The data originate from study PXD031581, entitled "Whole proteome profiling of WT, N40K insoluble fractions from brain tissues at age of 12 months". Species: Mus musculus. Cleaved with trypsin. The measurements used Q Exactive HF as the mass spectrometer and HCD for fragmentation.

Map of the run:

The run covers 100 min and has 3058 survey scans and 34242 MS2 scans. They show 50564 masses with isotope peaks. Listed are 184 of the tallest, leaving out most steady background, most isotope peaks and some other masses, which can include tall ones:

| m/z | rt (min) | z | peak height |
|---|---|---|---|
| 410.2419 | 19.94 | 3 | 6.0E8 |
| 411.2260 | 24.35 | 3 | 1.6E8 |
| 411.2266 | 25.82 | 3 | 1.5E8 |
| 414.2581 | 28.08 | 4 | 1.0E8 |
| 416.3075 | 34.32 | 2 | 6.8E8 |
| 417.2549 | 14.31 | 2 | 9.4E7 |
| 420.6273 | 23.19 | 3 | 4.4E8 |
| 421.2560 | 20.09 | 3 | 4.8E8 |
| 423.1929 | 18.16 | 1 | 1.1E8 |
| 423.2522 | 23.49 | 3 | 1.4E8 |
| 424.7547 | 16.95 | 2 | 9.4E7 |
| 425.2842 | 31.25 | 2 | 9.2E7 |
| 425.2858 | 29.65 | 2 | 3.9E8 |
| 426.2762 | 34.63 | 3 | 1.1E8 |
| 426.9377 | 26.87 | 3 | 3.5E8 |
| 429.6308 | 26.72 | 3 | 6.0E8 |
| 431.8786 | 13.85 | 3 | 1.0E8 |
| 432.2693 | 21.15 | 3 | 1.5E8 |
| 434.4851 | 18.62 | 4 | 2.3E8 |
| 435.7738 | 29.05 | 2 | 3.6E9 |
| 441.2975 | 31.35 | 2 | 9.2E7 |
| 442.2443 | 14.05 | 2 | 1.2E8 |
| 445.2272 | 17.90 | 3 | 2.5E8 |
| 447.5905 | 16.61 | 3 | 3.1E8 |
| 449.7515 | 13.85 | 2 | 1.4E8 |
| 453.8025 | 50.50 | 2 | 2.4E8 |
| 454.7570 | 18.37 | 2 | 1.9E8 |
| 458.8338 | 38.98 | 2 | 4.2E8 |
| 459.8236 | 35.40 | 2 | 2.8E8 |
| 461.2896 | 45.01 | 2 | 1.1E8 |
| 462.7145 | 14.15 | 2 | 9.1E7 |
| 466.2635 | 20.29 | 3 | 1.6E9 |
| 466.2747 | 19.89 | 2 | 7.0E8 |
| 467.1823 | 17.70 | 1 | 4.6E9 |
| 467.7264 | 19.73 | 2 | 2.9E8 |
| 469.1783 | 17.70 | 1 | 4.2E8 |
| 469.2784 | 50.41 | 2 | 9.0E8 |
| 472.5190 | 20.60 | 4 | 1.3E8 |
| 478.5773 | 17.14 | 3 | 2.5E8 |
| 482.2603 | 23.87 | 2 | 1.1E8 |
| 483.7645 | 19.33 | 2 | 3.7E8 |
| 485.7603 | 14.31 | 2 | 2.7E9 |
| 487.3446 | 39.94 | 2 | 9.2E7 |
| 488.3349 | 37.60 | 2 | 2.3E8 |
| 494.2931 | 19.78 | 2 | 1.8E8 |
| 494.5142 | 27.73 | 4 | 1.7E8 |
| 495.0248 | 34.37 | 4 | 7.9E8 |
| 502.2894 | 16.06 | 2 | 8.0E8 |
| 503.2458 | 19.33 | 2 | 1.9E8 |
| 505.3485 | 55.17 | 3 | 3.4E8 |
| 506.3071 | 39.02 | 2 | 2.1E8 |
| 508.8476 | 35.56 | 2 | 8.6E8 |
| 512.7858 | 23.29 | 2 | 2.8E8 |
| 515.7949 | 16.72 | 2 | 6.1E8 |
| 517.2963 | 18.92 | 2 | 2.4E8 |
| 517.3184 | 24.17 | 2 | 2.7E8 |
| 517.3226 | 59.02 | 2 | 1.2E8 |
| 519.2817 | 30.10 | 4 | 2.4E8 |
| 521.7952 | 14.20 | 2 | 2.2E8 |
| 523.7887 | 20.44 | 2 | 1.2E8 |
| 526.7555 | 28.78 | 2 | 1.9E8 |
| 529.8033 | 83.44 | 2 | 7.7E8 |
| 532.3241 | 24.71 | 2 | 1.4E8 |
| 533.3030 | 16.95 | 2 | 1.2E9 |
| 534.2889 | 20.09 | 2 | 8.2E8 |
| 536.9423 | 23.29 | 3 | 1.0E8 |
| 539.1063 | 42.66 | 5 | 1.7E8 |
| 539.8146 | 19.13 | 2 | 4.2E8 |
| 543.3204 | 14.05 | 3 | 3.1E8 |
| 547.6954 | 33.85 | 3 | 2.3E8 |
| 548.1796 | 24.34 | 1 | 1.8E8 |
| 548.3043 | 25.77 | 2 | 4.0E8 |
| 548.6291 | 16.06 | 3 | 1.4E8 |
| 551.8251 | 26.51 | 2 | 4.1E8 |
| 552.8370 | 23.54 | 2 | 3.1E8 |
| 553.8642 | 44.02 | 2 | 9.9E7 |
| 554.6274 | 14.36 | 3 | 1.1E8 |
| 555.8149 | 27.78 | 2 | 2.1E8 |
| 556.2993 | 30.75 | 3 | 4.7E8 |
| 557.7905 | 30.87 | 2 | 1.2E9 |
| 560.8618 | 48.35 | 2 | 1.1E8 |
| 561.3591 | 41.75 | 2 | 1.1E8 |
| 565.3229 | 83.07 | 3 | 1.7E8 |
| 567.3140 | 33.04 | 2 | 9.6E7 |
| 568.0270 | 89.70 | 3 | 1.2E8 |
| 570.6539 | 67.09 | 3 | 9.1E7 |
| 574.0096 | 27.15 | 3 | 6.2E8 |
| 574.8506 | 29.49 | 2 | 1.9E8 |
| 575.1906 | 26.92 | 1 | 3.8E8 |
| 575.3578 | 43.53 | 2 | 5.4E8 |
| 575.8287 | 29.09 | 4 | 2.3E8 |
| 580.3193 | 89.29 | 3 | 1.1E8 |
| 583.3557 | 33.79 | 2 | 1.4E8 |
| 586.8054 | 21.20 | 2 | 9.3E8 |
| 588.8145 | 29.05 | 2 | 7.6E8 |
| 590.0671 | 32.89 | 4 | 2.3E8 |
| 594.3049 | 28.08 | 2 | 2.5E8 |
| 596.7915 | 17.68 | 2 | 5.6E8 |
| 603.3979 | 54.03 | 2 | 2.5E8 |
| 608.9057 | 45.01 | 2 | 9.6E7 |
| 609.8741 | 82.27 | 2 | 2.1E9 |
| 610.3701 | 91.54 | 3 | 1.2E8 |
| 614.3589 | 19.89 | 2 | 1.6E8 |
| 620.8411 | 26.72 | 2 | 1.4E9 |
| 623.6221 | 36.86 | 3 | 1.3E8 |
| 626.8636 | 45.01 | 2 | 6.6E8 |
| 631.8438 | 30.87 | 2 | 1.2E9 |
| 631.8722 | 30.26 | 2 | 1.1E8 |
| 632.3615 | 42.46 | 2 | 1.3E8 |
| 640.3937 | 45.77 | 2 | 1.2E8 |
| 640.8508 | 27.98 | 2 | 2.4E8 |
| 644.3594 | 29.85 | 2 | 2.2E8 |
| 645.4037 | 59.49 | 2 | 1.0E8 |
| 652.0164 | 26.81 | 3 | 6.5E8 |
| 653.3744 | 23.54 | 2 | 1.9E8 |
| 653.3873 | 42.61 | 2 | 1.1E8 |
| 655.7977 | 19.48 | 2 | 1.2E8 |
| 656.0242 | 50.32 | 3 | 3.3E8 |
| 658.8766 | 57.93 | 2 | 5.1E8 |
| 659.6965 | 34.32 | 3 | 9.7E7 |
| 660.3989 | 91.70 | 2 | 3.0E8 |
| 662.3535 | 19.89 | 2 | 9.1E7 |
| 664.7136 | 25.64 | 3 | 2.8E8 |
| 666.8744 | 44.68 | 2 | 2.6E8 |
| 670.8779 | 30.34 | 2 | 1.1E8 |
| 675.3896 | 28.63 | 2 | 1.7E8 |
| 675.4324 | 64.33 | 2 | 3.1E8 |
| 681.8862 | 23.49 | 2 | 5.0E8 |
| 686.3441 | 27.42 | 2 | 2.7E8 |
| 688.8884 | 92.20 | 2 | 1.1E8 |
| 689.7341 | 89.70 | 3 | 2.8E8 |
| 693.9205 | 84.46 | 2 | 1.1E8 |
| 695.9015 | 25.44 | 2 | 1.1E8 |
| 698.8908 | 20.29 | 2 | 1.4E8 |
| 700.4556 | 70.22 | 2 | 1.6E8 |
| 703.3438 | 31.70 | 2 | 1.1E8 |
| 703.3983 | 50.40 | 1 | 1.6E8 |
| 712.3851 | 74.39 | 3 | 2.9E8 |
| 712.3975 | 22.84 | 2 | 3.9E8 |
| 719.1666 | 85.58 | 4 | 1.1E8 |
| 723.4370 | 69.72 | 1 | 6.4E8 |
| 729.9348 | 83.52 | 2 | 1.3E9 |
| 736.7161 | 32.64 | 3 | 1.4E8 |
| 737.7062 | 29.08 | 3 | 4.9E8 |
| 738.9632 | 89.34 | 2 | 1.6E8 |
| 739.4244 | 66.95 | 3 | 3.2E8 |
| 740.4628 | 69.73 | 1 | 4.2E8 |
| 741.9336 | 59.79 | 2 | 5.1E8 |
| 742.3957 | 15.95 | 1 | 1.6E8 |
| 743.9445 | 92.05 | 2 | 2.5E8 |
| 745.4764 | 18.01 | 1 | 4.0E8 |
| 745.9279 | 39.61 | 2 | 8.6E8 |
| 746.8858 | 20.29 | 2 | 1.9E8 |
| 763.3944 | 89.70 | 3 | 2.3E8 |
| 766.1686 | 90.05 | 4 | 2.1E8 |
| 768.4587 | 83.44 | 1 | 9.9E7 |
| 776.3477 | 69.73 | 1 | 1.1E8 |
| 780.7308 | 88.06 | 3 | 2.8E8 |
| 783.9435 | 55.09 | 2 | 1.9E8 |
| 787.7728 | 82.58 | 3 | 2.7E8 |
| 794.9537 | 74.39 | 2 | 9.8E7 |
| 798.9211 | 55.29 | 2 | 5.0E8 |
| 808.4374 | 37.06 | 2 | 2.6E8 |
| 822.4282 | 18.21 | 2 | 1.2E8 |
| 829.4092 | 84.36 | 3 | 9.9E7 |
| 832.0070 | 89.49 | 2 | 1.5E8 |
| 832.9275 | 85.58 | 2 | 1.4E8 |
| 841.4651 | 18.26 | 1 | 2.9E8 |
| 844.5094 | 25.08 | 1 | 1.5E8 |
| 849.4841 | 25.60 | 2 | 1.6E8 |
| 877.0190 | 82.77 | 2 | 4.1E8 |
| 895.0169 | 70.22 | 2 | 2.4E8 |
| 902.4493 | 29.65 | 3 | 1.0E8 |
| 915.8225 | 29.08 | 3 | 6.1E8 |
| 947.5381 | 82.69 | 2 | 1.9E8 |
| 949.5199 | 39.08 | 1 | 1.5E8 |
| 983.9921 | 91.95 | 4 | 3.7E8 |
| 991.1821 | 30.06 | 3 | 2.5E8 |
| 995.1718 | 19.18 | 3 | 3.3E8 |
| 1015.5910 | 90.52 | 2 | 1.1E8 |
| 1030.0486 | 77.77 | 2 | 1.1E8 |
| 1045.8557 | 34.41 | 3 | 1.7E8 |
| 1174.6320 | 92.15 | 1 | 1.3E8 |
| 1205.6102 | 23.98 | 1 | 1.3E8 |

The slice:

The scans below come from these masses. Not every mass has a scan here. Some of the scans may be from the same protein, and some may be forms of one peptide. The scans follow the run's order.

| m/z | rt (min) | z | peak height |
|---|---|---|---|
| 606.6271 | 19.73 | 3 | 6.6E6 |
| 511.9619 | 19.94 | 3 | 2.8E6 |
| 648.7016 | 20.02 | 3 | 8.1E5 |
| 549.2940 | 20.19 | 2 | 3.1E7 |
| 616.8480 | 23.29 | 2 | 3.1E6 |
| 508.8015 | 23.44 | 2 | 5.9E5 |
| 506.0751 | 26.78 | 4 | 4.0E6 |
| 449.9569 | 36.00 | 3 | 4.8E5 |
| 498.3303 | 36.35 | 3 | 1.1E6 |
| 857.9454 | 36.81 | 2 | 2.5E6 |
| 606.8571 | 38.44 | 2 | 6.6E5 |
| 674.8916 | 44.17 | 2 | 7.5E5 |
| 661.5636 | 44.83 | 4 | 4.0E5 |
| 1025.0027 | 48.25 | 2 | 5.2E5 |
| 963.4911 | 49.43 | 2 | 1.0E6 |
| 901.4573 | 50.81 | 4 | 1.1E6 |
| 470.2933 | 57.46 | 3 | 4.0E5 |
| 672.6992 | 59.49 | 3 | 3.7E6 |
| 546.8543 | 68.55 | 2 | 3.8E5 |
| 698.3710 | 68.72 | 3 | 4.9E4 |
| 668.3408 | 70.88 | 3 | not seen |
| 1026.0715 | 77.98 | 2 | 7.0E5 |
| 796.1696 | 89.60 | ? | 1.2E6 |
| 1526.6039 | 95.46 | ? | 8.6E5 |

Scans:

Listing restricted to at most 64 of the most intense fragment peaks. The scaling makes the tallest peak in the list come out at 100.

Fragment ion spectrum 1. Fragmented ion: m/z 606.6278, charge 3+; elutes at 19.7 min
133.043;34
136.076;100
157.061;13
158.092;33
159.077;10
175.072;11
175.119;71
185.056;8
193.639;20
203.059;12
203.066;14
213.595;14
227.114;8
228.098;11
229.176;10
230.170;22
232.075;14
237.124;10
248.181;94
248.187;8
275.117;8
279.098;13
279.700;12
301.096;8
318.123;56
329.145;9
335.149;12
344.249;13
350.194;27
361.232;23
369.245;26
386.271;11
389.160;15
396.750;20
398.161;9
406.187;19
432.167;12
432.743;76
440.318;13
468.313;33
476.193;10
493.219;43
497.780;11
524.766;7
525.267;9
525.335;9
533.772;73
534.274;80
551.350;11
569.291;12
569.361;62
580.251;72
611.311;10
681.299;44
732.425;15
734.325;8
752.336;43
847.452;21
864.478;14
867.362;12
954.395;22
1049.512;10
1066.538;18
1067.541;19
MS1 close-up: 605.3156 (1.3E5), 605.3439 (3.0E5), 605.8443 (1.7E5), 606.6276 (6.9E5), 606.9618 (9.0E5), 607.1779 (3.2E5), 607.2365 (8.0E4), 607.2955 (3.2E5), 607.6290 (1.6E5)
Matched peaks: 175.12 (y1 +R) | 335.15 (y2 +C(cam)) | 406.19 (y3 +A) | 493.22 (y4 +S) | 580.25 (y5 +S) | 681.30 (y6 +T) | 752.34 (y7 +A) | 867.36 (y8 +D) | 954.40 (y9 +S) | 386.27 (b1 +(tmt)-R) | 193.64 (b1(2+)) | 864.48 (b5) | 432.74 (b5(2+)) | 1066.54 (b7 +SD) | 533.77 (b7(2+)) | 569.29 (b8(2+) +A) | 158.09 (y1-17) | 318.12 (y2-17) | 389.16 (y3-17) | 476.19 (y4-17) | 734.33 (y7-18) | 468.31 (b2-17) | 569.36 (b3-17) | 732.43 (b4-17) | 847.45 (b5-17) | 1049.51 (b7-17) | 524.77 (b7-18(2+)) | 157.06 (int SS-18) | 159.08 (int SA) | 175.07 (int SS) | 185.06 (int DS-18) | 203.07 (int DS) | 232.08 (int AC(cam)) | 279.10 (int YD) | 133.04 (Imm-C(cam)) | 136.08 (Imm-Y) | 230.17 (intact tag) | 525.27 (b7-18(2+) iso1) | 534.27 (b7(2+) iso1) | 1067.54 (b7 iso1)
Likeliest peptide: (tmt)-RVTYDSDATSSAC(cam)R
Match probability: 0.99
Could also be: n/a

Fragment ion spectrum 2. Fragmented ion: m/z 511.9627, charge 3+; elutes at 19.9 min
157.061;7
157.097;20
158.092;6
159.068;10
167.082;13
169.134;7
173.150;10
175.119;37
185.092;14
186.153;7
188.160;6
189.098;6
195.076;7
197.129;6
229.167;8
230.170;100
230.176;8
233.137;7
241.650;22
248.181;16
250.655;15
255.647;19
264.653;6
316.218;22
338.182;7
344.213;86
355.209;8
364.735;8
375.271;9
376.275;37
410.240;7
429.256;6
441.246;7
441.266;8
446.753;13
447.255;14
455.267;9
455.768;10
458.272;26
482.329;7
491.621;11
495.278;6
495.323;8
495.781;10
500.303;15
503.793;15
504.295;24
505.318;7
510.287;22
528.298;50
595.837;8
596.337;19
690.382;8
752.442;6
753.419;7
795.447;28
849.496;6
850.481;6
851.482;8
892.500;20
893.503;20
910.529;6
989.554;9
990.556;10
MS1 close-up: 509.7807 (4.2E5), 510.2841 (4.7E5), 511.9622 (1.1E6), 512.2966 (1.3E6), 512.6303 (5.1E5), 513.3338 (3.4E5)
Matched peaks: 175.12 (y1 +R) | 458.27 (y4 +PVS) | 455.27 (y8(2+)) | 503.79 (y9(2+) +P) | 595.84 (y11(2+) +PS) | 344.21 (b1 +(tmt)-N) | 441.27 (b2 +P) | 528.30 (b3 +S) | 158.09 (y1-17) | 441.25 (y4-17) | 795.45 (y7-17) | 892.50 (y8-17) | 446.75 (y8-17(2+)) | 989.55 (y9-17) | 495.28 (y9-17(2+)) | 510.29 (b3-18) | 316.22 (a1) | 500.30 (a3) | 355.21 (int PTR) | 230.17 (intact tag) | 447.26 (y8-17(2+) iso1) | 455.77 (y8(2+) iso1) | 893.50 (y8-17 iso1) | 990.56 (y9-17 iso1)
Likeliest peptide: (tmt)-NPSPPPTRPVSR
Match probability: 0.99
Could also be: n/a

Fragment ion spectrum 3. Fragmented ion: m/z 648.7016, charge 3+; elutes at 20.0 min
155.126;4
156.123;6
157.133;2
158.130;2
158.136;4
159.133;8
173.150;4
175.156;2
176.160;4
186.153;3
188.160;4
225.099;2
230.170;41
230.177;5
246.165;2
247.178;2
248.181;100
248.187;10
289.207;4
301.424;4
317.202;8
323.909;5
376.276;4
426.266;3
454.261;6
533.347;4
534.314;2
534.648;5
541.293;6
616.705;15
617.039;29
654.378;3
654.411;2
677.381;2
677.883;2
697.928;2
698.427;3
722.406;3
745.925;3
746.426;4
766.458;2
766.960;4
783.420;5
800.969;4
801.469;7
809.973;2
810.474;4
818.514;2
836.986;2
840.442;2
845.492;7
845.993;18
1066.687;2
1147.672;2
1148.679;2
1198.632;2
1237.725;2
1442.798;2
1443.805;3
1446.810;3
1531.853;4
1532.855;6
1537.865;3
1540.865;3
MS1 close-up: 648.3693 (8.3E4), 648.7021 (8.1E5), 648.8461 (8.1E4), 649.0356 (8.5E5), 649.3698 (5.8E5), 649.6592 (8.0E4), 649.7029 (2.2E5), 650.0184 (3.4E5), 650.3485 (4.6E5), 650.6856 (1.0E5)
Matched peaks: no ion series assigned
Likeliest peptide: unidentified

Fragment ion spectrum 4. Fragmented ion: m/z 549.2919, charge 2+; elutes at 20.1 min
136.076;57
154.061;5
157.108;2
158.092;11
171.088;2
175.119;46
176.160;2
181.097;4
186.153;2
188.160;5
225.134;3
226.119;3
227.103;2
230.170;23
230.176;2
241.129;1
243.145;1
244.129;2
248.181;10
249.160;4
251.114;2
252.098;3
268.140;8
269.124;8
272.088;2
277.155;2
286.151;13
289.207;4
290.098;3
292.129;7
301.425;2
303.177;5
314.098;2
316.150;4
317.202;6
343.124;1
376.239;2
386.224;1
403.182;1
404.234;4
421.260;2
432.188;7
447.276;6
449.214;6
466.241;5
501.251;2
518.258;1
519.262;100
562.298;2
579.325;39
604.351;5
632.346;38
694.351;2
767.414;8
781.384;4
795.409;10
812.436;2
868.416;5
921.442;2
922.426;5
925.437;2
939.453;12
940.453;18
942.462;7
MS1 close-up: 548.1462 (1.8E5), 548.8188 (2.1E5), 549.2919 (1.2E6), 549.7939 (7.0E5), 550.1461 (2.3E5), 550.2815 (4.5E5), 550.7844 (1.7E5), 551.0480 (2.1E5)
Matched peaks: 175.12 (y1 +R) | 303.18 (y2 +Q) | 466.24 (y3 +Y) | 579.33 (y4 +L) | 694.35 (y5 +D) | 781.38 (y6 +S) | 317.20 (b1 +(tmt)-S) | 404.23 (b2 +S) | 519.26 (b3 +D) | 632.35 (b4 +L) | 795.41 (b5 +Y) | 157.11 (y1-18) | 158.09 (y1-17) | 286.15 (y2-17) | 449.21 (y3-17) | 562.30 (y4-17) | 386.22 (b2-18) | 501.25 (b3-18) | 289.21 (a1) | 376.24 (a2) | 604.35 (a4) | 767.41 (a5) | 249.16 (int LY-28) | 277.16 (int LY) | 292.13 (int YQ) | 316.15 (int SDL) | 136.08 (Imm-Y) | 230.17 (intact tag)
Likeliest peptide: (tmt)-SSDLYQR
Match probability: 0.99
Could also be: n/a

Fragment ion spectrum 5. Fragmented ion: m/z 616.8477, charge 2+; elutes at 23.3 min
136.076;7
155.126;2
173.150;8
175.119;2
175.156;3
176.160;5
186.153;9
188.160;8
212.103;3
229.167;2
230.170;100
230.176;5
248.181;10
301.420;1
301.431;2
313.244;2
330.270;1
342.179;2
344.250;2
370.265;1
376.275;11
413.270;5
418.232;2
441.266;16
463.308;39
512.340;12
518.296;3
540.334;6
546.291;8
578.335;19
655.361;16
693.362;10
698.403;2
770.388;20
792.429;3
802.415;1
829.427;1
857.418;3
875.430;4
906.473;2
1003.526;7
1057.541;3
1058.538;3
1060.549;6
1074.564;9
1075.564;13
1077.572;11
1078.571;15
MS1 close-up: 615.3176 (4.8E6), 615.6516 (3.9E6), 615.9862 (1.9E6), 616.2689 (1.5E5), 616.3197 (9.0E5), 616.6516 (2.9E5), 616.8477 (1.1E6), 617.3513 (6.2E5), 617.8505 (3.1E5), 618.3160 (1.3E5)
Matched peaks: 376.28 (y1 +K(tmt)) | 463.31 (y2 +S) | 578.34 (y3 +D) | 693.36 (y4 +D) | 792.43 (y5 +V) | 906.47 (y6 +N) | 441.27 (b2 +(tmt)-PN) | 540.33 (b3 +V) | 655.36 (b4 +D) | 770.39 (b5 +D) | 857.42 (b6 +S) | 413.27 (a2) | 512.34 (a3) | 829.43 (a6) | 230.17 (intact tag)
Likeliest peptide: (tmt)-PNVDDSK(tmt)
Match probability: 0.99
Could also be: n/a

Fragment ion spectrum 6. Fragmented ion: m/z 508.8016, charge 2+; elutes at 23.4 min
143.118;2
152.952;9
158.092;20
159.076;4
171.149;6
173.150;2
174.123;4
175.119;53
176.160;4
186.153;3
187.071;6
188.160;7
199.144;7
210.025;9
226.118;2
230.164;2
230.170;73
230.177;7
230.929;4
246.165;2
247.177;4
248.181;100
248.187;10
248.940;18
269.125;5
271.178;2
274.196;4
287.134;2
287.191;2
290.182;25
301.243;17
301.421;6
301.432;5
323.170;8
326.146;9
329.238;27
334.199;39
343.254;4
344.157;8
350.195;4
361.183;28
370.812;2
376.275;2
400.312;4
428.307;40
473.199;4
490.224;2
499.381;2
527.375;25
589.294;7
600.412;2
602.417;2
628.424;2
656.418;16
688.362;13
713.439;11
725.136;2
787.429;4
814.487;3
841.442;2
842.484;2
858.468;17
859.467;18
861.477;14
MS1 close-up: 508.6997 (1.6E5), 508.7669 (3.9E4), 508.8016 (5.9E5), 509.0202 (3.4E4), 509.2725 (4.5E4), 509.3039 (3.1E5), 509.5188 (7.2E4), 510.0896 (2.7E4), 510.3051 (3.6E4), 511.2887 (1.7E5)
Matched peaks: 175.12 (y1 +R) | 361.18 (y3 +GE) | 490.22 (y4 +E) | 589.29 (y5 +V) | 688.36 (y6 +V) | 329.24 (b1 +(tmt)-V) | 428.31 (b2 +V) | 527.38 (b3 +V) | 656.42 (b4 +E) | 713.44 (b5 +G) | 842.48 (b6 +E) | 158.09 (y1-17) | 287.13 (y2-17) | 344.16 (y3-17) | 473.20 (y4-17) | 301.24 (a1) | 400.31 (a2) | 499.38 (a3) | 628.42 (a4) | 814.49 (a6) | 230.17 (intact tag)
Likeliest peptide: (tmt)-VVVEGER
Match probability: 0.99
Could also be: n/a

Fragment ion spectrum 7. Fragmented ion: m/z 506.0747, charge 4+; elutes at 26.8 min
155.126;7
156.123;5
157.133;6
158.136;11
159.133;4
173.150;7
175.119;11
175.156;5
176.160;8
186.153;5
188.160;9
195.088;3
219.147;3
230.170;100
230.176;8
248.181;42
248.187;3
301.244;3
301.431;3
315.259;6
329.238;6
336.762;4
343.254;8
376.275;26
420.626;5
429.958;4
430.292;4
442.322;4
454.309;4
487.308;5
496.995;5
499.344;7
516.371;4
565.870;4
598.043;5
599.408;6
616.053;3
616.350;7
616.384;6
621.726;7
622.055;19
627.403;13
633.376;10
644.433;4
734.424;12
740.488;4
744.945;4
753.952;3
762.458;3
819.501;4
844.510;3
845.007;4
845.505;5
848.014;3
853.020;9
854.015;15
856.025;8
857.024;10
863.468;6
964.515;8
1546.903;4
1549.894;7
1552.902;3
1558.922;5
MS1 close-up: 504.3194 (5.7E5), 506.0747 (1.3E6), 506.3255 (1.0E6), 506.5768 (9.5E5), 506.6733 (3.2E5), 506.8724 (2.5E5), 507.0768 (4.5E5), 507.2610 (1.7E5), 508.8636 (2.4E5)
Matched peaks: 376.28 (y1 +K(tmt)) | 633.38 (y3 +QE) | 734.42 (y4 +T) | 863.47 (y5 +E) | 964.52 (y6 +T) | 343.25 (b1 +(tmt)-L) | 644.43 (b5(2+)) | 429.96 (b5(3+)) | 487.31 (y2-18) | 616.35 (y3-17) | 315.26 (a1) | 230.17 (intact tag) | 430.29 (b5(3+) iso1)
Likeliest peptide: (tmt)-LK(tmt)K(tmt)TETQEK(tmt)
Match probability: 0.99
Could also be: n/a

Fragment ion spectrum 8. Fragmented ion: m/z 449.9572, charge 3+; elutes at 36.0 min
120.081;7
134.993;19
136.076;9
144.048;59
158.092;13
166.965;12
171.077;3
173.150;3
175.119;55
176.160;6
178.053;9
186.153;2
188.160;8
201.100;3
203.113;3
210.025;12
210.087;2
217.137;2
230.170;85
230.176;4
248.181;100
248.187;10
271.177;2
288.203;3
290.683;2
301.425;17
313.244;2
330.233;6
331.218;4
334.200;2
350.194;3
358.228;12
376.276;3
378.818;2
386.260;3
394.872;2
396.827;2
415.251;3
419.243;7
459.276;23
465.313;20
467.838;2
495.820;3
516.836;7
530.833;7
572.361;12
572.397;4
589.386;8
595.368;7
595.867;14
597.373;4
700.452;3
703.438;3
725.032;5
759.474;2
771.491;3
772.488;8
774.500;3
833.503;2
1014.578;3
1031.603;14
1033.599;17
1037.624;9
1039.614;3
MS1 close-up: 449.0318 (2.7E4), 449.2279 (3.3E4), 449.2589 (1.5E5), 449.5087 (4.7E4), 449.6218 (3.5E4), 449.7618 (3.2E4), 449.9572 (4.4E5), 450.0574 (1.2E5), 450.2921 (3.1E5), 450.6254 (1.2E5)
Matched peaks: 175.12 (y1 +R) | 288.20 (y2 +I) | 419.24 (y3 +M) | 495.82 (y6(2+) +TLK(tmt)) | 358.23 (b1 +(tmt)-Q) | 459.28 (b2 +T) | 572.36 (b3 +L) | 465.31 (b4(2+) +K(tmt)) | 530.83 (b5(2+) +M) | 158.09 (y1-17) | 271.18 (y2-17) | 759.47 (y4-17) | 330.23 (a1) | 572.40 (int TLK(tmt)) | 703.44 (int TLK(tmt)M) | 230.17 (intact tag)
Likeliest peptide: (tmt)-QTLK(tmt)MIR
Match probability: 0.99
Could also be: n/a

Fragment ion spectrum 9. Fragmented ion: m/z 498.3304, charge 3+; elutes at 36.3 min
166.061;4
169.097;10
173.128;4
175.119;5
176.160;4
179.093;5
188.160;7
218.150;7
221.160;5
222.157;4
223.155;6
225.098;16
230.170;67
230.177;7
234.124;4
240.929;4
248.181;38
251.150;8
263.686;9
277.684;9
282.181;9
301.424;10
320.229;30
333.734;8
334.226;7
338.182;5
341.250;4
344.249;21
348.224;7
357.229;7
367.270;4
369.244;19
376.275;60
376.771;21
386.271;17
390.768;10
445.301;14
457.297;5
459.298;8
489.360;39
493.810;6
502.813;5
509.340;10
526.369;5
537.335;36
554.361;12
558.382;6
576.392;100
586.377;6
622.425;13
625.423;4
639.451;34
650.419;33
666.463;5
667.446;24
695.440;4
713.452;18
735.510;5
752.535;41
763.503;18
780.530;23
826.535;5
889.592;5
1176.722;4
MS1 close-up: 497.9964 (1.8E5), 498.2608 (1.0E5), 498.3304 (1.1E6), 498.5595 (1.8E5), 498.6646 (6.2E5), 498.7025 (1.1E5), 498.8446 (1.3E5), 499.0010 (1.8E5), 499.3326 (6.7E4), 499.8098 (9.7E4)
Matched peaks: 376.28 (y1 +K(tmt)) | 489.36 (y2 +L) | 576.39 (y3 +S) | 713.45 (y4 +H) | 357.23 (y4(2+)) | 826.54 (y5 +L) | 386.27 (b1 +(tmt)-R) | 554.36 (b3 +PA) | 277.68 (b3(2+)) | 667.45 (b4 +I) | 334.23 (b4(2+)) | 780.53 (b5 +L) | 390.77 (b5(2+)) | 459.30 (b6(2+) +H) | 502.81 (b7(2+) +S) | 558.38 (y3-18) | 695.44 (y4-18) | 348.22 (y4-18(2+)) | 537.34 (b3-17) | 650.42 (b4-17) | 763.50 (b5-17) | 493.81 (b7-18(2+)) | 526.37 (a3) | 639.45 (a4) | 752.54 (a5) | 169.10 (int PA) | 223.16 (int LH-28) | 225.10 (int HS) | 251.15 (int LH) | 282.18 (int PAI) | 338.18 (int LHS) | 230.17 (intact tag)
Likeliest peptide: (tmt)-RPAILHSLK(tmt)
Match probability: 0.99
Could also be: n/a

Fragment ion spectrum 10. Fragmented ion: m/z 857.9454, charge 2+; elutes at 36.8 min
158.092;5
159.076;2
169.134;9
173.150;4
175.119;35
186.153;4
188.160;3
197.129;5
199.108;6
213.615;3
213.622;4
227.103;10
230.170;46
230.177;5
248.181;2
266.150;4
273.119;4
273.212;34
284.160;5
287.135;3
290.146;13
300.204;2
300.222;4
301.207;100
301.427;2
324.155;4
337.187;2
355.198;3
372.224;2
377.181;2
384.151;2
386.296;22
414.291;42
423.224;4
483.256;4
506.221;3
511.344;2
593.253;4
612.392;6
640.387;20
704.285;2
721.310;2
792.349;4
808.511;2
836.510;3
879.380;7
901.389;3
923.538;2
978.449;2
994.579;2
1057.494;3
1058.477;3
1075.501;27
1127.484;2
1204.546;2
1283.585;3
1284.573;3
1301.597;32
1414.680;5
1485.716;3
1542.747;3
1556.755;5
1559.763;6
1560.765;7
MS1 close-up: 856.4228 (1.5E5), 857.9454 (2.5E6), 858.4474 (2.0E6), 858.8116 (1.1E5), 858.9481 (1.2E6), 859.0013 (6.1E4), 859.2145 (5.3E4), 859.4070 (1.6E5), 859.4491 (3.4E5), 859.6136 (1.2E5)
Matched peaks: 175.12 (y1 +R) | 290.15 (y2 +D) | 506.22 (y4 +SE) | 593.25 (y5 +S) | 721.31 (y6 +Q) | 792.35 (y7 +A) | 879.38 (y8 +S) | 978.45 (y9 +V) | 1075.50 (y10 +P) | 1204.55 (y11 +E) | 1301.60 (y12 +P) | 1414.68 (y13 +L) | 301.21 (b1 +(tmt)-A) | 414.29 (b2 +L) | 511.34 (b3 +P) | 640.39 (b4 +E) | 836.51 (b6 +PV) | 923.54 (b7 +S) | 994.58 (b8 +A) | 158.09 (y1-17) | 273.12 (y2-17) | 704.29 (y6-17) | 1057.49 (y10-18) | 1058.48 (y10-17) | 1283.59 (y12-18) | 1284.57 (y12-17) | 273.21 (a1) | 386.30 (a2) | 612.39 (a4) | 808.51 (a6) | 159.08 (int SA) | 169.13 (int PV-28) | 197.13 (int PV) | 199.11 (int PE-28) | 227.10 (int PE) | 266.15 (int PVS-18) | 284.16 (int PVS) | 287.14 (int SAQ) | 324.16 (int PEP) | 355.20 (int PVSA) | 423.22 (int PEPV) | 483.26 (int PVSAQ) | 230.17 (intact tag)
Likeliest peptide: (tmt)-ALPEPVSAQSSEDR
Match probability: 0.99
Could also be: n/a

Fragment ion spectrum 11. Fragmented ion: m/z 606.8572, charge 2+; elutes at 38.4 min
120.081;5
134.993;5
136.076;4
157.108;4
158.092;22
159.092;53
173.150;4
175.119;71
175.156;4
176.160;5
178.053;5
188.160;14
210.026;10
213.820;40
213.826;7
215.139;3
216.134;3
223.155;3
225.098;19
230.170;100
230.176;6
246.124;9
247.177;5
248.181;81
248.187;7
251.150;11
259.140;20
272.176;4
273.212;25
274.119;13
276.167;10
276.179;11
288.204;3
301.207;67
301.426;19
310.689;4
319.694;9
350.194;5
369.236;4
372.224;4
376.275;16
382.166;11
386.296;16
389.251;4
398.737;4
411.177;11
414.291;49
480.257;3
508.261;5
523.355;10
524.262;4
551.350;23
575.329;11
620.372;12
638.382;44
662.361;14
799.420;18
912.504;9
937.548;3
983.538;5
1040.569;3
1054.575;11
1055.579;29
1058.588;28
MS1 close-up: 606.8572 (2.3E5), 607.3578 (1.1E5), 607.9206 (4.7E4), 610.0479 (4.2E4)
Matched peaks: 175.12 (y1 +R) | 276.17 (y2 +T) | 389.25 (y3 +L) | 575.33 (y4 +W) | 662.36 (y5 +S) | 799.42 (y6 +H) | 912.50 (y7 +I) | 301.21 (b1 +(tmt)-A) | 414.29 (b2 +I) | 551.35 (b3 +H) | 638.38 (b4 +S) | 319.69 (b4(2+)) | 937.55 (b6 +WL) | 157.11 (y1-18) | 158.09 (y1-17) | 259.14 (y2-17) | 372.22 (y3-17) | 620.37 (b4-18) | 310.69 (b4-18(2+)) | 273.21 (a1) | 386.30 (a2) | 523.36 (a3) | 215.14 (int LT) | 223.16 (int IH-28) | 225.10 (int HS) | 246.12 (int SW-28) | 251.15 (int IH) | 274.12 (int SW) | 411.18 (int HSW) | 524.26 (int IHSW) | 159.09 (Imm-W) | 230.17 (intact tag)
Likeliest peptide: (tmt)-AIHSWLTR
Match probability: 0.99
Could also be: n/a

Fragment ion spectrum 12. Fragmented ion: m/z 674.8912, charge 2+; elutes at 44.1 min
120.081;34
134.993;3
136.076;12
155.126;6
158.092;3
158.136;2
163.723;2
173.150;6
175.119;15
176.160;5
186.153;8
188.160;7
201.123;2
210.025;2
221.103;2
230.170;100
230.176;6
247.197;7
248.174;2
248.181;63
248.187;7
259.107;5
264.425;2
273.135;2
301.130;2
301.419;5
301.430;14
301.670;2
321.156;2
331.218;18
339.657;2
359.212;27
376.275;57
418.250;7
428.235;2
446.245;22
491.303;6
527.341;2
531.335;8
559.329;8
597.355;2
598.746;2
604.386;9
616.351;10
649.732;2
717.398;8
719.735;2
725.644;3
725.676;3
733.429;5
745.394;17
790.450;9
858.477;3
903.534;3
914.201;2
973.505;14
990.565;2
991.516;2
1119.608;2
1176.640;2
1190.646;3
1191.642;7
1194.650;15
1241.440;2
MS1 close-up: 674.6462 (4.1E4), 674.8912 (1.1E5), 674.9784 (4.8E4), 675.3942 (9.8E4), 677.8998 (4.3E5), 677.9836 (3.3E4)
Matched peaks: 376.28 (y1 +K(tmt)) | 491.30 (y2 +D) | 604.39 (y3 +L) | 733.43 (y4 +E) | 790.45 (y5 +G) | 903.53 (y6 +L) | 990.57 (y7 +S) | 359.21 (b1 +(tmt)-E) | 446.25 (b2 +S) | 559.33 (b3 +L) | 616.35 (b4 +G) | 745.39 (b5 +E) | 858.48 (b6 +L) | 973.51 (b7 +D) | 428.24 (b2-18) | 331.22 (a1) | 418.25 (a2) | 531.34 (a3) | 717.40 (a5) | 230.17 (intact tag)
Likeliest peptide: (tmt)-ESLGELDK(tmt)
Match probability: 0.99
Could also be: n/a

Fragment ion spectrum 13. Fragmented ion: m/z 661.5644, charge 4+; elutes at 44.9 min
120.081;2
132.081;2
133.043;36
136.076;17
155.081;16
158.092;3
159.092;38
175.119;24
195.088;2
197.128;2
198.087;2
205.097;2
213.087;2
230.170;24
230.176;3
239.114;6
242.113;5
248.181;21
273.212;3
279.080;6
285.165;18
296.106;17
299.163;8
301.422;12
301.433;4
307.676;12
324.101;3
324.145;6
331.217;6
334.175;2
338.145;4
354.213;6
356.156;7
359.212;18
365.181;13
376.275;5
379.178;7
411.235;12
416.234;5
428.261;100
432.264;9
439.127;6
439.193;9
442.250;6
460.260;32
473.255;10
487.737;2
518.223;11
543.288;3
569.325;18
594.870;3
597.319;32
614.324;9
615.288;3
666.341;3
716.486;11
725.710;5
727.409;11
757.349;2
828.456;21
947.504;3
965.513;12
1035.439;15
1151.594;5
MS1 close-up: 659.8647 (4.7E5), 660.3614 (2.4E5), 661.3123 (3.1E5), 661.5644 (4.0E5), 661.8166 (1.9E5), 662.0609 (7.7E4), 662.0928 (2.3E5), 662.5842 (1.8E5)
Matched peaks: 175.12 (y1 +R) | 428.26 (y4 +GPV) | 543.29 (y5 +D) | 614.32 (y6 +A) | 727.41 (y7 +L) | 828.46 (y8 +T) | 965.51 (y9 +H) | 1151.59 (y10 +W) | 359.21 (b1 +(tmt)-E) | 460.26 (b2 +T) | 597.32 (b3 +H) | 299.16 (b3(2+)) | 757.35 (b4 +C(cam)) | 379.18 (b4(2+)) | 1035.44 (b6 +YD) | 518.22 (b6(2+)) | 158.09 (y1-17) | 354.21 (y3-17) | 411.24 (y4-17) | 947.50 (y9-18) | 442.25 (b2-18) | 331.22 (a1) | 432.26 (a2) | 569.33 (a3) | 155.08 (int PG) | 197.13 (int PV) | 213.09 (int DP) | 239.11 (int TH) | 242.11 (int PGS) | 296.11 (int C(cam)Y-28) | 324.10 (int C(cam)Y) | 324.15 (int WH) | 356.16 (int PGSN) | 439.13 (int C(cam)YD) | 133.04 (Imm-C(cam)) | 136.08 (Imm-Y) | 159.09 (Imm-W) | 230.17 (intact tag)
Likeliest peptide: (tmt)-ETHC(cam)YDPGSNTWHTLADGPVR selected as M+1
Match probability: 0.98
Could also be: n/a

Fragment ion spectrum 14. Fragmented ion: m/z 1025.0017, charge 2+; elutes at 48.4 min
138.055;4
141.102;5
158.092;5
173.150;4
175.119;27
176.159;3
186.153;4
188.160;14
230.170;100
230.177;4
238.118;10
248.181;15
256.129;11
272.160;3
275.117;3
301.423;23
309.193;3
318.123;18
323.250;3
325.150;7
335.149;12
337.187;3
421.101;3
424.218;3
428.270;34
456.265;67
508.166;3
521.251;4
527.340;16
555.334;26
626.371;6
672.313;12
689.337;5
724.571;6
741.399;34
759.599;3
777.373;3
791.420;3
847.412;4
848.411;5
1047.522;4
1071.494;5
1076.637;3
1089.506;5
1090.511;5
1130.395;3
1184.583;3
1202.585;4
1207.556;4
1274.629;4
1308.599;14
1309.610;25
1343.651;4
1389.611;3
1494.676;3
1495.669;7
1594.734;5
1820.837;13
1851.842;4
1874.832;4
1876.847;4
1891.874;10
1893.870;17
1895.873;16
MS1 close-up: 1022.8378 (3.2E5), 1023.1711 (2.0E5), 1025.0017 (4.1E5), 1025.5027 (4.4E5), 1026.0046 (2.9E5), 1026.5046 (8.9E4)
Matched peaks: 175.12 (y1 +R) | 335.15 (y2 +C(cam)) | 521.25 (y4 +SV) | 689.34 (y6 +PA) | 847.41 (y8 +AS) | 1047.52 (y10 +SL) | 1207.56 (y11 +C(cam)) | 1308.60 (y12 +T) | 1494.68 (y14 +AD) | 456.27 (b2 +(tmt)-PE) | 555.33 (b3 +V) | 626.37 (b4 +A) | 741.40 (b5 +D) | 1089.51 (b8 +TC(cam)S) | 1202.59 (b9 +L) | 158.09 (y1-17) | 318.12 (y2-17) | 672.31 (y6-17) | 1071.49 (b8-18) | 1184.58 (b9-18) | 428.27 (a2) | 527.34 (a3) | 238.12 (int ASP-18) | 256.13 (int ASP) | 272.16 (int SLA) | 230.17 (intact tag) | 1090.51 (b8 iso1)
Likeliest peptide: (tmt)-PEVADTC(cam)SLASPASVC(cam)R
Match probability: 0.99
Could also be: n/a

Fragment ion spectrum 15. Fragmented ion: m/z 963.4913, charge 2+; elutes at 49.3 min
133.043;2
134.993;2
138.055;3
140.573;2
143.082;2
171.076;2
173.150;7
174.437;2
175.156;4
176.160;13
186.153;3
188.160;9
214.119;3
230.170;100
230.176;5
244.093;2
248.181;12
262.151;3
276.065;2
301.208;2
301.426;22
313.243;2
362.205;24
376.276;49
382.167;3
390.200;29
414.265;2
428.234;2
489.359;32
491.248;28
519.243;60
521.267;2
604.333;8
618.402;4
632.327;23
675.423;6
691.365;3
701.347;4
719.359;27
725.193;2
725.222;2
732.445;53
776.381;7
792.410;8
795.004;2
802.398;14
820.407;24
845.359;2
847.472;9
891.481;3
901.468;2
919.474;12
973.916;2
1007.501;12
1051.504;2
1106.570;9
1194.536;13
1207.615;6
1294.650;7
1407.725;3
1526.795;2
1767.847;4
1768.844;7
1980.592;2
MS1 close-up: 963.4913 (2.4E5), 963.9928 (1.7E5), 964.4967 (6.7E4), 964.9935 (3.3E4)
Matched peaks: 376.28 (y1 +K(tmt)) | 489.36 (y2 +L) | 618.40 (y3 +E) | 675.42 (y4 +G) | 732.45 (y5 +G) | 847.47 (y6 +D) | 1007.50 (y7 +C(cam)) | 1106.57 (y8 +V) | 1207.62 (y9 +T) | 1294.65 (y10 +S) | 1407.73 (y11 +L) | 390.20 (b1 +(tmt)-C(cam)) | 519.24 (b2 +E) | 632.33 (b3 +L) | 719.36 (b4 +S) | 820.41 (b5 +T) | 919.47 (b6 +V) | 1194.54 (b8 +C(cam)D) | 701.35 (b4-18) | 802.40 (b5-18) | 901.47 (b6-18) | 362.21 (a1) | 491.25 (a2) | 604.33 (a3) | 691.37 (a4) | 792.41 (a5) | 891.48 (a6) | 244.09 (int GGE) | 276.07 (int C(cam)D) | 133.04 (Imm-C(cam)) | 230.17 (intact tag)
Likeliest peptide: (tmt)-C(cam)ELSTVC(cam)DGGELK(tmt)
Match probability: 0.99
Could also be: n/a

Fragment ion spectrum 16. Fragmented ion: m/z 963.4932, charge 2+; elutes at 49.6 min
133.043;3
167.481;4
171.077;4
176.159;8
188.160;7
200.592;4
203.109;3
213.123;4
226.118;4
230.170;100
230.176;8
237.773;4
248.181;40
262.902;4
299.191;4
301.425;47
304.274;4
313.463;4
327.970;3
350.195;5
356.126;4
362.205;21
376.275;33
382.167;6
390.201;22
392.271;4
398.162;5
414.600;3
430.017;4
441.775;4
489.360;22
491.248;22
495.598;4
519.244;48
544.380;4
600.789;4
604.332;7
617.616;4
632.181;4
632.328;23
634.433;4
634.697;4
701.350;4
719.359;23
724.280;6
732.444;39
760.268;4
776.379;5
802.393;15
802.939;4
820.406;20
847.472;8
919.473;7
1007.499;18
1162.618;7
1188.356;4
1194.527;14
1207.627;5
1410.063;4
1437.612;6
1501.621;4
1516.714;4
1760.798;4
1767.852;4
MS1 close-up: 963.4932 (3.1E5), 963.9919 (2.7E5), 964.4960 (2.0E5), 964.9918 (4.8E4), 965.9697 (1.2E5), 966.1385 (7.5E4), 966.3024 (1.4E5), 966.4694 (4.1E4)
Same precursor as scan 15 and at about the same time. The peaks in common include that scan's b6, b8, y1, y2, y5, y6, y7 and y9.
Matched peaks: 376.28 (y1 +K(tmt)) | 489.36 (y2 +L) | 732.44 (y5 +GGE) | 847.47 (y6 +D) | 1007.50 (y7 +C(cam)) | 1207.63 (y9 +TV) | 390.20 (b1 +(tmt)-C(cam)) | 519.24 (b2 +E) | 632.33 (b3 +L) | 719.36 (b4 +S) | 820.41 (b5 +T) | 919.47 (b6 +V) | 1194.53 (b8 +C(cam)D) | 1437.61 (b11 +GGE) | 701.35 (b4-18) | 802.39 (b5-18) | 362.21 (a1) | 491.25 (a2) | 604.33 (a3) | 133.04 (Imm-C(cam)) | 230.17 (intact tag)
Likeliest peptide: (tmt)-C(cam)ELSTVC(cam)DGGELK(tmt)
Match probability: 0.99
Could also be: n/a

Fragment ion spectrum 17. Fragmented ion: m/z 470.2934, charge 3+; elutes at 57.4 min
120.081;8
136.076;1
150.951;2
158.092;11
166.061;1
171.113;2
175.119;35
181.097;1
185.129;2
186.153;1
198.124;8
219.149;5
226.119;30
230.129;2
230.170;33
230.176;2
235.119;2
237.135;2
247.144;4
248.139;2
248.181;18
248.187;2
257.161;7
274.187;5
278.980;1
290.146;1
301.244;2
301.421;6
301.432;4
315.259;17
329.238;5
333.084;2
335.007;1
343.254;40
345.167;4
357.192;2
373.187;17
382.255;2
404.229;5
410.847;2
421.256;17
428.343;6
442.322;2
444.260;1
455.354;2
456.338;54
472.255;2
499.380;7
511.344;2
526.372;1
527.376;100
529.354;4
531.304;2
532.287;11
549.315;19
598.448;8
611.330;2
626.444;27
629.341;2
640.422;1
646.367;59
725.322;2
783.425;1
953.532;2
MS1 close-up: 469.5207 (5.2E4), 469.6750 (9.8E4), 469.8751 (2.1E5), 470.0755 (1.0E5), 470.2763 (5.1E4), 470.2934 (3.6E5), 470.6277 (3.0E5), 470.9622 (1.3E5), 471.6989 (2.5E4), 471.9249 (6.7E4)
Matched peaks: 175.12 (y1 +R) | 274.19 (y2 +V) | 421.26 (y3 +F) | 549.32 (y4 +Q) | 646.37 (y5 +P) | 783.43 (y6 +H) | 953.53 (y8 +AV) | 343.25 (b1 +(tmt)-I) | 456.34 (b2 +I) | 527.38 (b3 +A) | 626.44 (b4 +V) | 382.26 (b5(2+) +H) | 158.09 (y1-17) | 257.16 (y2-17) | 404.23 (y3-17) | 531.30 (y4-18) | 532.29 (y4-17) | 629.34 (y5-17) | 315.26 (a1) | 428.34 (a2) | 499.38 (a3) | 598.45 (a4) | 171.11 (int AV) | 185.13 (int IA) | 198.12 (int PQ-28) | 219.15 (int FV-28) | 226.12 (int PQ) | 235.12 (int HP) | 237.14 (int VH) | 247.14 (int FV) | 373.19 (int PQF) | 472.26 (int PQFV) | 120.08 (Imm-F) | 230.17 (intact tag)
Likeliest peptide: (tmt)-IIAVHPQFVR
Match probability: 0.99
Could also be: n/a

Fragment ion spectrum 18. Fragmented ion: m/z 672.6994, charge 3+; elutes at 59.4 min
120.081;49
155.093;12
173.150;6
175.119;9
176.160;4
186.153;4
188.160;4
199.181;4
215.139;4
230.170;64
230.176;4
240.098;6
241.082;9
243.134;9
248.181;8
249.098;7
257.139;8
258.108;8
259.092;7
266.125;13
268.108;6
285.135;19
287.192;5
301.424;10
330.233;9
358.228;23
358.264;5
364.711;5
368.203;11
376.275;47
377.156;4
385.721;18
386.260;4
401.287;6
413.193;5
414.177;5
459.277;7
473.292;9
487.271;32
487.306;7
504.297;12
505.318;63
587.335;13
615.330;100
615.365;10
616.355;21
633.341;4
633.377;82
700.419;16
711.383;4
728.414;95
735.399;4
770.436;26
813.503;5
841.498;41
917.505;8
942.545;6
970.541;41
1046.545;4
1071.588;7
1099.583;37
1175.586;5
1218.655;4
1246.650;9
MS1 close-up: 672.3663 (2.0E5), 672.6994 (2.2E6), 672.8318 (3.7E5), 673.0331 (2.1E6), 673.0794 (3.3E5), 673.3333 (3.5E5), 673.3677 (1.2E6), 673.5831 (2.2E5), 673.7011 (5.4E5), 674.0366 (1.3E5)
Matched peaks: 376.28 (y1 +K(tmt)) | 505.32 (y2 +E) | 633.38 (y3 +Q) | 770.44 (y4 +H) | 385.72 (y4(2+)) | 917.51 (y5 +F) | 1046.55 (y6 +E) | 1175.59 (y7 +E) | 358.23 (b1 +(tmt)-Q) | 487.27 (b2 +E) | 615.33 (b3 +Q) | 728.41 (b4 +L) | 841.50 (b5 +L) | 970.54 (b6 +E) | 1099.58 (b7 +E) | 1246.65 (b8 +F) | 358.26 (y1-18) | 487.31 (y2-18) | 615.37 (y3-18) | 616.36 (y3-17) | 711.38 (b4-17) | 330.23 (a1) | 459.28 (a2) | 587.34 (a3) | 700.42 (a4) | 813.50 (a5) | 942.55 (a6) | 1071.59 (a7) | 1218.66 (a8) | 215.14 (int LE-28) | 240.10 (int EQ-18) | 241.08 (int EE-18) | 243.13 (int LE) | 257.14 (int FH-28) | 258.11 (int EQ) | 259.09 (int EE) | 266.13 (int HQ) | 285.14 (int FH) | 413.19 (int FHQ) | 414.18 (int EFH) | 120.08 (Imm-F) | 230.17 (intact tag)
Likeliest peptide: (tmt)-QEQLLEEFHQEK(tmt)
Match probability: 0.99
Could also be: n/a

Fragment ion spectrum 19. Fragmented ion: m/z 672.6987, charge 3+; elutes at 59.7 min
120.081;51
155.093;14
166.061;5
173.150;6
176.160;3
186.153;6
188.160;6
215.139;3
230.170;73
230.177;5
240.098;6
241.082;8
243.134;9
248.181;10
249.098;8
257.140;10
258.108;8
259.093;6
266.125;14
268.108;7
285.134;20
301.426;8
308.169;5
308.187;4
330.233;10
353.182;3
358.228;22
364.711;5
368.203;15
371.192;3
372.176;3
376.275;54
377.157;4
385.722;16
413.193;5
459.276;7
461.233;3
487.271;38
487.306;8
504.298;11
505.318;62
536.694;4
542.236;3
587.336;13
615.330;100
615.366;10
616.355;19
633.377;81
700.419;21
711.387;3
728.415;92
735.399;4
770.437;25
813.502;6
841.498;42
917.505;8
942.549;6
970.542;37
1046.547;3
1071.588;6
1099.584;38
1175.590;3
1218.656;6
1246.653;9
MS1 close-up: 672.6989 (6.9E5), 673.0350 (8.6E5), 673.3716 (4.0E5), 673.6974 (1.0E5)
The same precursor as scan 18 and at about the same time. Recurring here: that scan's y1, y2, y3, y4, y4(2+), y5, y6 and y7.
Matched peaks: 376.28 (y1 +K(tmt)) | 505.32 (y2 +E) | 633.38 (y3 +Q) | 770.44 (y4 +H) | 385.72 (y4(2+)) | 917.51 (y5 +F) | 1046.55 (y6 +E) | 1175.59 (y7 +E) | 358.23 (b1 +(tmt)-Q) | 487.27 (b2 +E) | 615.33 (b3 +Q) | 728.42 (b4 +L) | 841.50 (b5 +L) | 970.54 (b6 +E) | 1099.58 (b7 +E) | 1246.65 (b8 +F) | 487.31 (y2-18) | 615.37 (y3-18) | 616.36 (y3-17) | 308.19 (y3-18(2+)) | 711.39 (b4-17) | 330.23 (a1) | 459.28 (a2) | 587.34 (a3) | 700.42 (a4) | 813.50 (a5) | 942.55 (a6) | 1071.59 (a7) | 1218.66 (a8) | 215.14 (int LE-28) | 240.10 (int EQ-18) | 241.08 (int EE-18) | 243.13 (int LE) | 257.14 (int FH-28) | 258.11 (int EQ) | 259.09 (int EE) | 266.13 (int HQ) | 285.13 (int FH) | 353.18 (int EQL-18) | 371.19 (int EQL) | 372.18 (int LEE) | 413.19 (int FHQ) | 542.24 (int EFHQ) | 120.08 (Imm-F) | 230.17 (intact tag)
Likeliest peptide: (tmt)-QEQLLEEFHQEK(tmt)
Match probability: 0.99
Could also be: n/a

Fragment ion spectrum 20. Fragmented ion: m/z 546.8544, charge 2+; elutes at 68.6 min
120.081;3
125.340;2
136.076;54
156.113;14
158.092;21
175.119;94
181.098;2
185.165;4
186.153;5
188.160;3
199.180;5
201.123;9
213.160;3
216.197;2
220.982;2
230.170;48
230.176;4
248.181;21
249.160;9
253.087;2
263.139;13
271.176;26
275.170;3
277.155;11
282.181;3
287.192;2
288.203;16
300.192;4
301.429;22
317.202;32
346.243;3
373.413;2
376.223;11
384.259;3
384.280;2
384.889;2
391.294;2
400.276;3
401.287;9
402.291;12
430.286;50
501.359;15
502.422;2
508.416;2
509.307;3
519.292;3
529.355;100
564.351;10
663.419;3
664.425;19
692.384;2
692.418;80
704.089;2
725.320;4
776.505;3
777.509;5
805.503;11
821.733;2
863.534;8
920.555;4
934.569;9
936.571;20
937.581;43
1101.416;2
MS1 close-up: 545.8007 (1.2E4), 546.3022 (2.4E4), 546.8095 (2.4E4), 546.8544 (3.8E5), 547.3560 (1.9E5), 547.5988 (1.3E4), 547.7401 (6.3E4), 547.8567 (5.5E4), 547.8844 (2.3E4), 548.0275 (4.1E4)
Matched peaks: 175.12 (y1 +R) | 288.20 (y2 +I) | 401.29 (y3 +I) | 564.35 (y4 +Y) | 663.42 (y5 +V) | 776.51 (y6 +L) | 317.20 (b1 +(tmt)-S) | 430.29 (b2 +L) | 529.36 (b3 +V) | 692.42 (b4 +Y) | 805.50 (b5 +I) | 158.09 (y1-17) | 271.18 (y2-17) | 384.26 (y3-17) | 402.29 (a2) | 501.36 (a3) | 664.43 (a4) | 777.51 (a5) | 185.17 (int LV-28) | 213.16 (int LV) | 249.16 (int YI-28) | 263.14 (int VY) | 277.16 (int YI) | 376.22 (int LVY) | 136.08 (Imm-Y) | 230.17 (intact tag)
Likeliest peptide: (tmt)-SLVYIIR
Match probability: 0.99
Could also be: n/a

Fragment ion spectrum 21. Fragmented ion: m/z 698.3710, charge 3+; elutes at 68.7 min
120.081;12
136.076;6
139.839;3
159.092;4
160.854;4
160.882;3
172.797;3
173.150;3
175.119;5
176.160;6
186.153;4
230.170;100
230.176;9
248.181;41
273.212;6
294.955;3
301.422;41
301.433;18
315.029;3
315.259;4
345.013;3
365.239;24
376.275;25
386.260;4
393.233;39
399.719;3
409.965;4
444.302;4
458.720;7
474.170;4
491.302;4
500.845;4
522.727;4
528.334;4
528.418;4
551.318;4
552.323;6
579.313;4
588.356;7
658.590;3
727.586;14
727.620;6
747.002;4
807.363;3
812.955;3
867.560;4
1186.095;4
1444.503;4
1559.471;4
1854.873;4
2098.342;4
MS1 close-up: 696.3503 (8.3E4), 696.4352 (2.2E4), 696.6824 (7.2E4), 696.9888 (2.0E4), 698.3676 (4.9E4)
Matched peaks: no ion series assigned
Likeliest peptide: not identified

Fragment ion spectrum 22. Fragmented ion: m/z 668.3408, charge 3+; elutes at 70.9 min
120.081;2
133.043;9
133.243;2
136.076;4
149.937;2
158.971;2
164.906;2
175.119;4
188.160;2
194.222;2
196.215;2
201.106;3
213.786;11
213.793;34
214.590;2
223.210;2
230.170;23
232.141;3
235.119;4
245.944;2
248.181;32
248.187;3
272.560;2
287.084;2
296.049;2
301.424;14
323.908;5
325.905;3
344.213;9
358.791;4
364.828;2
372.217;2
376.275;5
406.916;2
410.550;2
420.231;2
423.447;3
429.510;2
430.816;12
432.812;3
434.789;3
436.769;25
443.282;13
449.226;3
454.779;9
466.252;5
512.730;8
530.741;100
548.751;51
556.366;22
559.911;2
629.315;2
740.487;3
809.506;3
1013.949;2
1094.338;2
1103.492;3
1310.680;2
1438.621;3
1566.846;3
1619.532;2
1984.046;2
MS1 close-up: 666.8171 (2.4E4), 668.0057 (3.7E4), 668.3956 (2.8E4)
Matched peaks: 175.12 (y1 +R) | 232.14 (y2 +G) | 466.25 (y4 +PH) | 629.32 (y5 +Y) | 344.21 (b1 +(tmt)-N) | 443.28 (b2 +V) | 556.37 (b3 +L) | 740.49 (b5 +LA) | 449.23 (y4-17) | 133.04 (Imm-C(cam)) | 136.08 (Imm-Y) | 230.17 (intact tag)
Likeliest peptide: (tmt)-NVLLAC(cam)PMNMYPHGR selected as M+1
Match probability: 0.85
Could also be: n/a

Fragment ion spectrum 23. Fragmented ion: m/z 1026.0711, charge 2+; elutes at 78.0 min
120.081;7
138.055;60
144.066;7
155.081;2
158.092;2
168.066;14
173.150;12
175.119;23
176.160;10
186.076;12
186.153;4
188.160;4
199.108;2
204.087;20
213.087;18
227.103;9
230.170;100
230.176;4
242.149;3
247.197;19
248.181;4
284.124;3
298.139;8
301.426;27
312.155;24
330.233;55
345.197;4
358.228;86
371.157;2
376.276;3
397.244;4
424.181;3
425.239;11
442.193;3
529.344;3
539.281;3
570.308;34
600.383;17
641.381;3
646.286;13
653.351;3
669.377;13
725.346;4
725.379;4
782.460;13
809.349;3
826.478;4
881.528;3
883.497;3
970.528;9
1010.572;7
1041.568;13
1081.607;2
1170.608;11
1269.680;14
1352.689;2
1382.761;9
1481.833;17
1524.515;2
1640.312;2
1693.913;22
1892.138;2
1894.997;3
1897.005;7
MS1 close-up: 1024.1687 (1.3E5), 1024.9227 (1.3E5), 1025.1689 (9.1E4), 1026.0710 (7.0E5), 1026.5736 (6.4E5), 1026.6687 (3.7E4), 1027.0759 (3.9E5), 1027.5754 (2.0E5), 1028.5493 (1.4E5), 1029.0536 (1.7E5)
Matched peaks: 175.12 (y1 +R) | 529.34 (y4 +IQI) | 600.38 (y5 +A) | 826.48 (y7 +PE) | 883.50 (y8 +G) | 970.53 (y9 +S) | 1041.57 (y10 +A) | 1170.61 (y11 +E) | 1269.68 (y12 +V) | 1382.76 (y13 +I) | 1481.83 (y14 +V) | 1693.91 (y16 +PD) | 358.23 (b1 +(tmt)-Q) | 570.31 (b3 +PD) | 669.38 (b4 +V) | 782.46 (b5 +I) | 881.53 (b6 +V) | 1010.57 (b7 +E) | 1081.61 (b8 +A) | 158.09 (y1-17) | 330.23 (a1) | 641.38 (a4) | 155.08 (int GP) | 199.11 (int PE-28) | 213.09 (int PD) | 227.10 (int PE) | 242.15 (int IQ) | 284.12 (int GPE) | 298.14 (int PEA) | 312.16 (int PDV) | 371.16 (int SGPE) | 425.24 (int PDVI) | 539.28 (int PEAIQ) | 653.35 (int PDVIVE) | 230.17 (intact tag)
Likeliest peptide: (tmt)-QPDVIVEASGPEAIQIR
Match probability: 0.99
Could also be: n/a

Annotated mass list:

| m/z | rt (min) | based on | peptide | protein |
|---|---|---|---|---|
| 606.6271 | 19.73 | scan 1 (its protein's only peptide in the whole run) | (tmt)-RVTYDSDATSSAC(cam)R | Leprot (rests on one peptide) |
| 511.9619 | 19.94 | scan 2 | (tmt)-NPSPPPTRPVSR | Ciz1 |
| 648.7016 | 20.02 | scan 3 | unlabelled | - |
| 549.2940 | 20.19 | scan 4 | (tmt)-SSDLYQR | Stxbp5l |
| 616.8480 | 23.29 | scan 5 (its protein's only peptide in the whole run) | (tmt)-PNVDDSK(tmt) | Prdx2 (rests on one peptide) |
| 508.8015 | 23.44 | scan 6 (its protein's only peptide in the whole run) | (tmt)-VVVEGER | Tnrc18 (rests on one peptide) |
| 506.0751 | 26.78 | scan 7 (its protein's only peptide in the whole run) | (tmt)-LK(tmt)K(tmt)TETQEK(tmt) | Tmsb10 (or a close relative) (rests on one peptide) |
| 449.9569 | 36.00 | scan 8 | (tmt)-QTLK(tmt)MIR | Rpl30 |
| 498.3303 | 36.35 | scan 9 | (tmt)-RPAILHSLK(tmt) | Stxbp5l |
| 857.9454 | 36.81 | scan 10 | (tmt)-ALPEPVSAQSSEDR | Ciz1 |
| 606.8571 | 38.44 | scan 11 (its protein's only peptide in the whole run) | (tmt)-AIHSWLTR | Psmb4 (rests on one peptide) |
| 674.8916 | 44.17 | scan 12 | (tmt)-ESLGELDK(tmt) | Utrn |
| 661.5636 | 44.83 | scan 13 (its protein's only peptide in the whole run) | (tmt)-ETHC(cam)YDPGSNTWHTLADGPVR selected as M+1 | Klhl22 (rests on one peptide) |
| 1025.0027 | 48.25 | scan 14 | (tmt)-PEVADTC(cam)SLASPASVC(cam)R | Lta4h |
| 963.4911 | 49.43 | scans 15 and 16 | (tmt)-C(cam)ELSTVC(cam)DGGELK(tmt) | Dgkg |
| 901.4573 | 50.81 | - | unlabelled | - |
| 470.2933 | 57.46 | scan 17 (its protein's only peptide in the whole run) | (tmt)-IIAVHPQFVR | Vps41 (rests on one peptide) |
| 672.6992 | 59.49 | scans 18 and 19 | (tmt)-QEQLLEEFHQEK(tmt) | Cep128 |
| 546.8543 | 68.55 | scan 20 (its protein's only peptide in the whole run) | (tmt)-SLVYIIR | Frem2 (rests on one peptide) |
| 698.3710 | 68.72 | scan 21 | unlabelled | - |
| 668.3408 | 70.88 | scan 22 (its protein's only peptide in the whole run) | (tmt)-NVLLAC(cam)PMNMYPHGR selected as M+1 | Nr1d1 (rests on one peptide) |
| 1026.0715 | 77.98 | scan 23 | (tmt)-QPDVIVEASGPEAIQIR | Utrn |
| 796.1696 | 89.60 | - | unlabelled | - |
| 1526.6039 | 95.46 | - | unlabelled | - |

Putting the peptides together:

- Scans 2 and 10: 2 peptides of CDKN1A interacting zinc finger protein 1 (Ciz1, Q8VEH2). These scans cover residues 448-461 and 783-794 of its 845 residues.
- Scans 4 and 9: 2 peptides of Syntaxin-binding protein 5-like (Stxbp5l, Q5DQR4). These scans cover residues 143-151 and 683-689 of its 1185 residues.
- Scans 12 and 23: 2 peptides of Utrophin (Utrn, E9Q6R7). These scans cover residues 1351-1358 and 1931-1947 of its 3430 residues.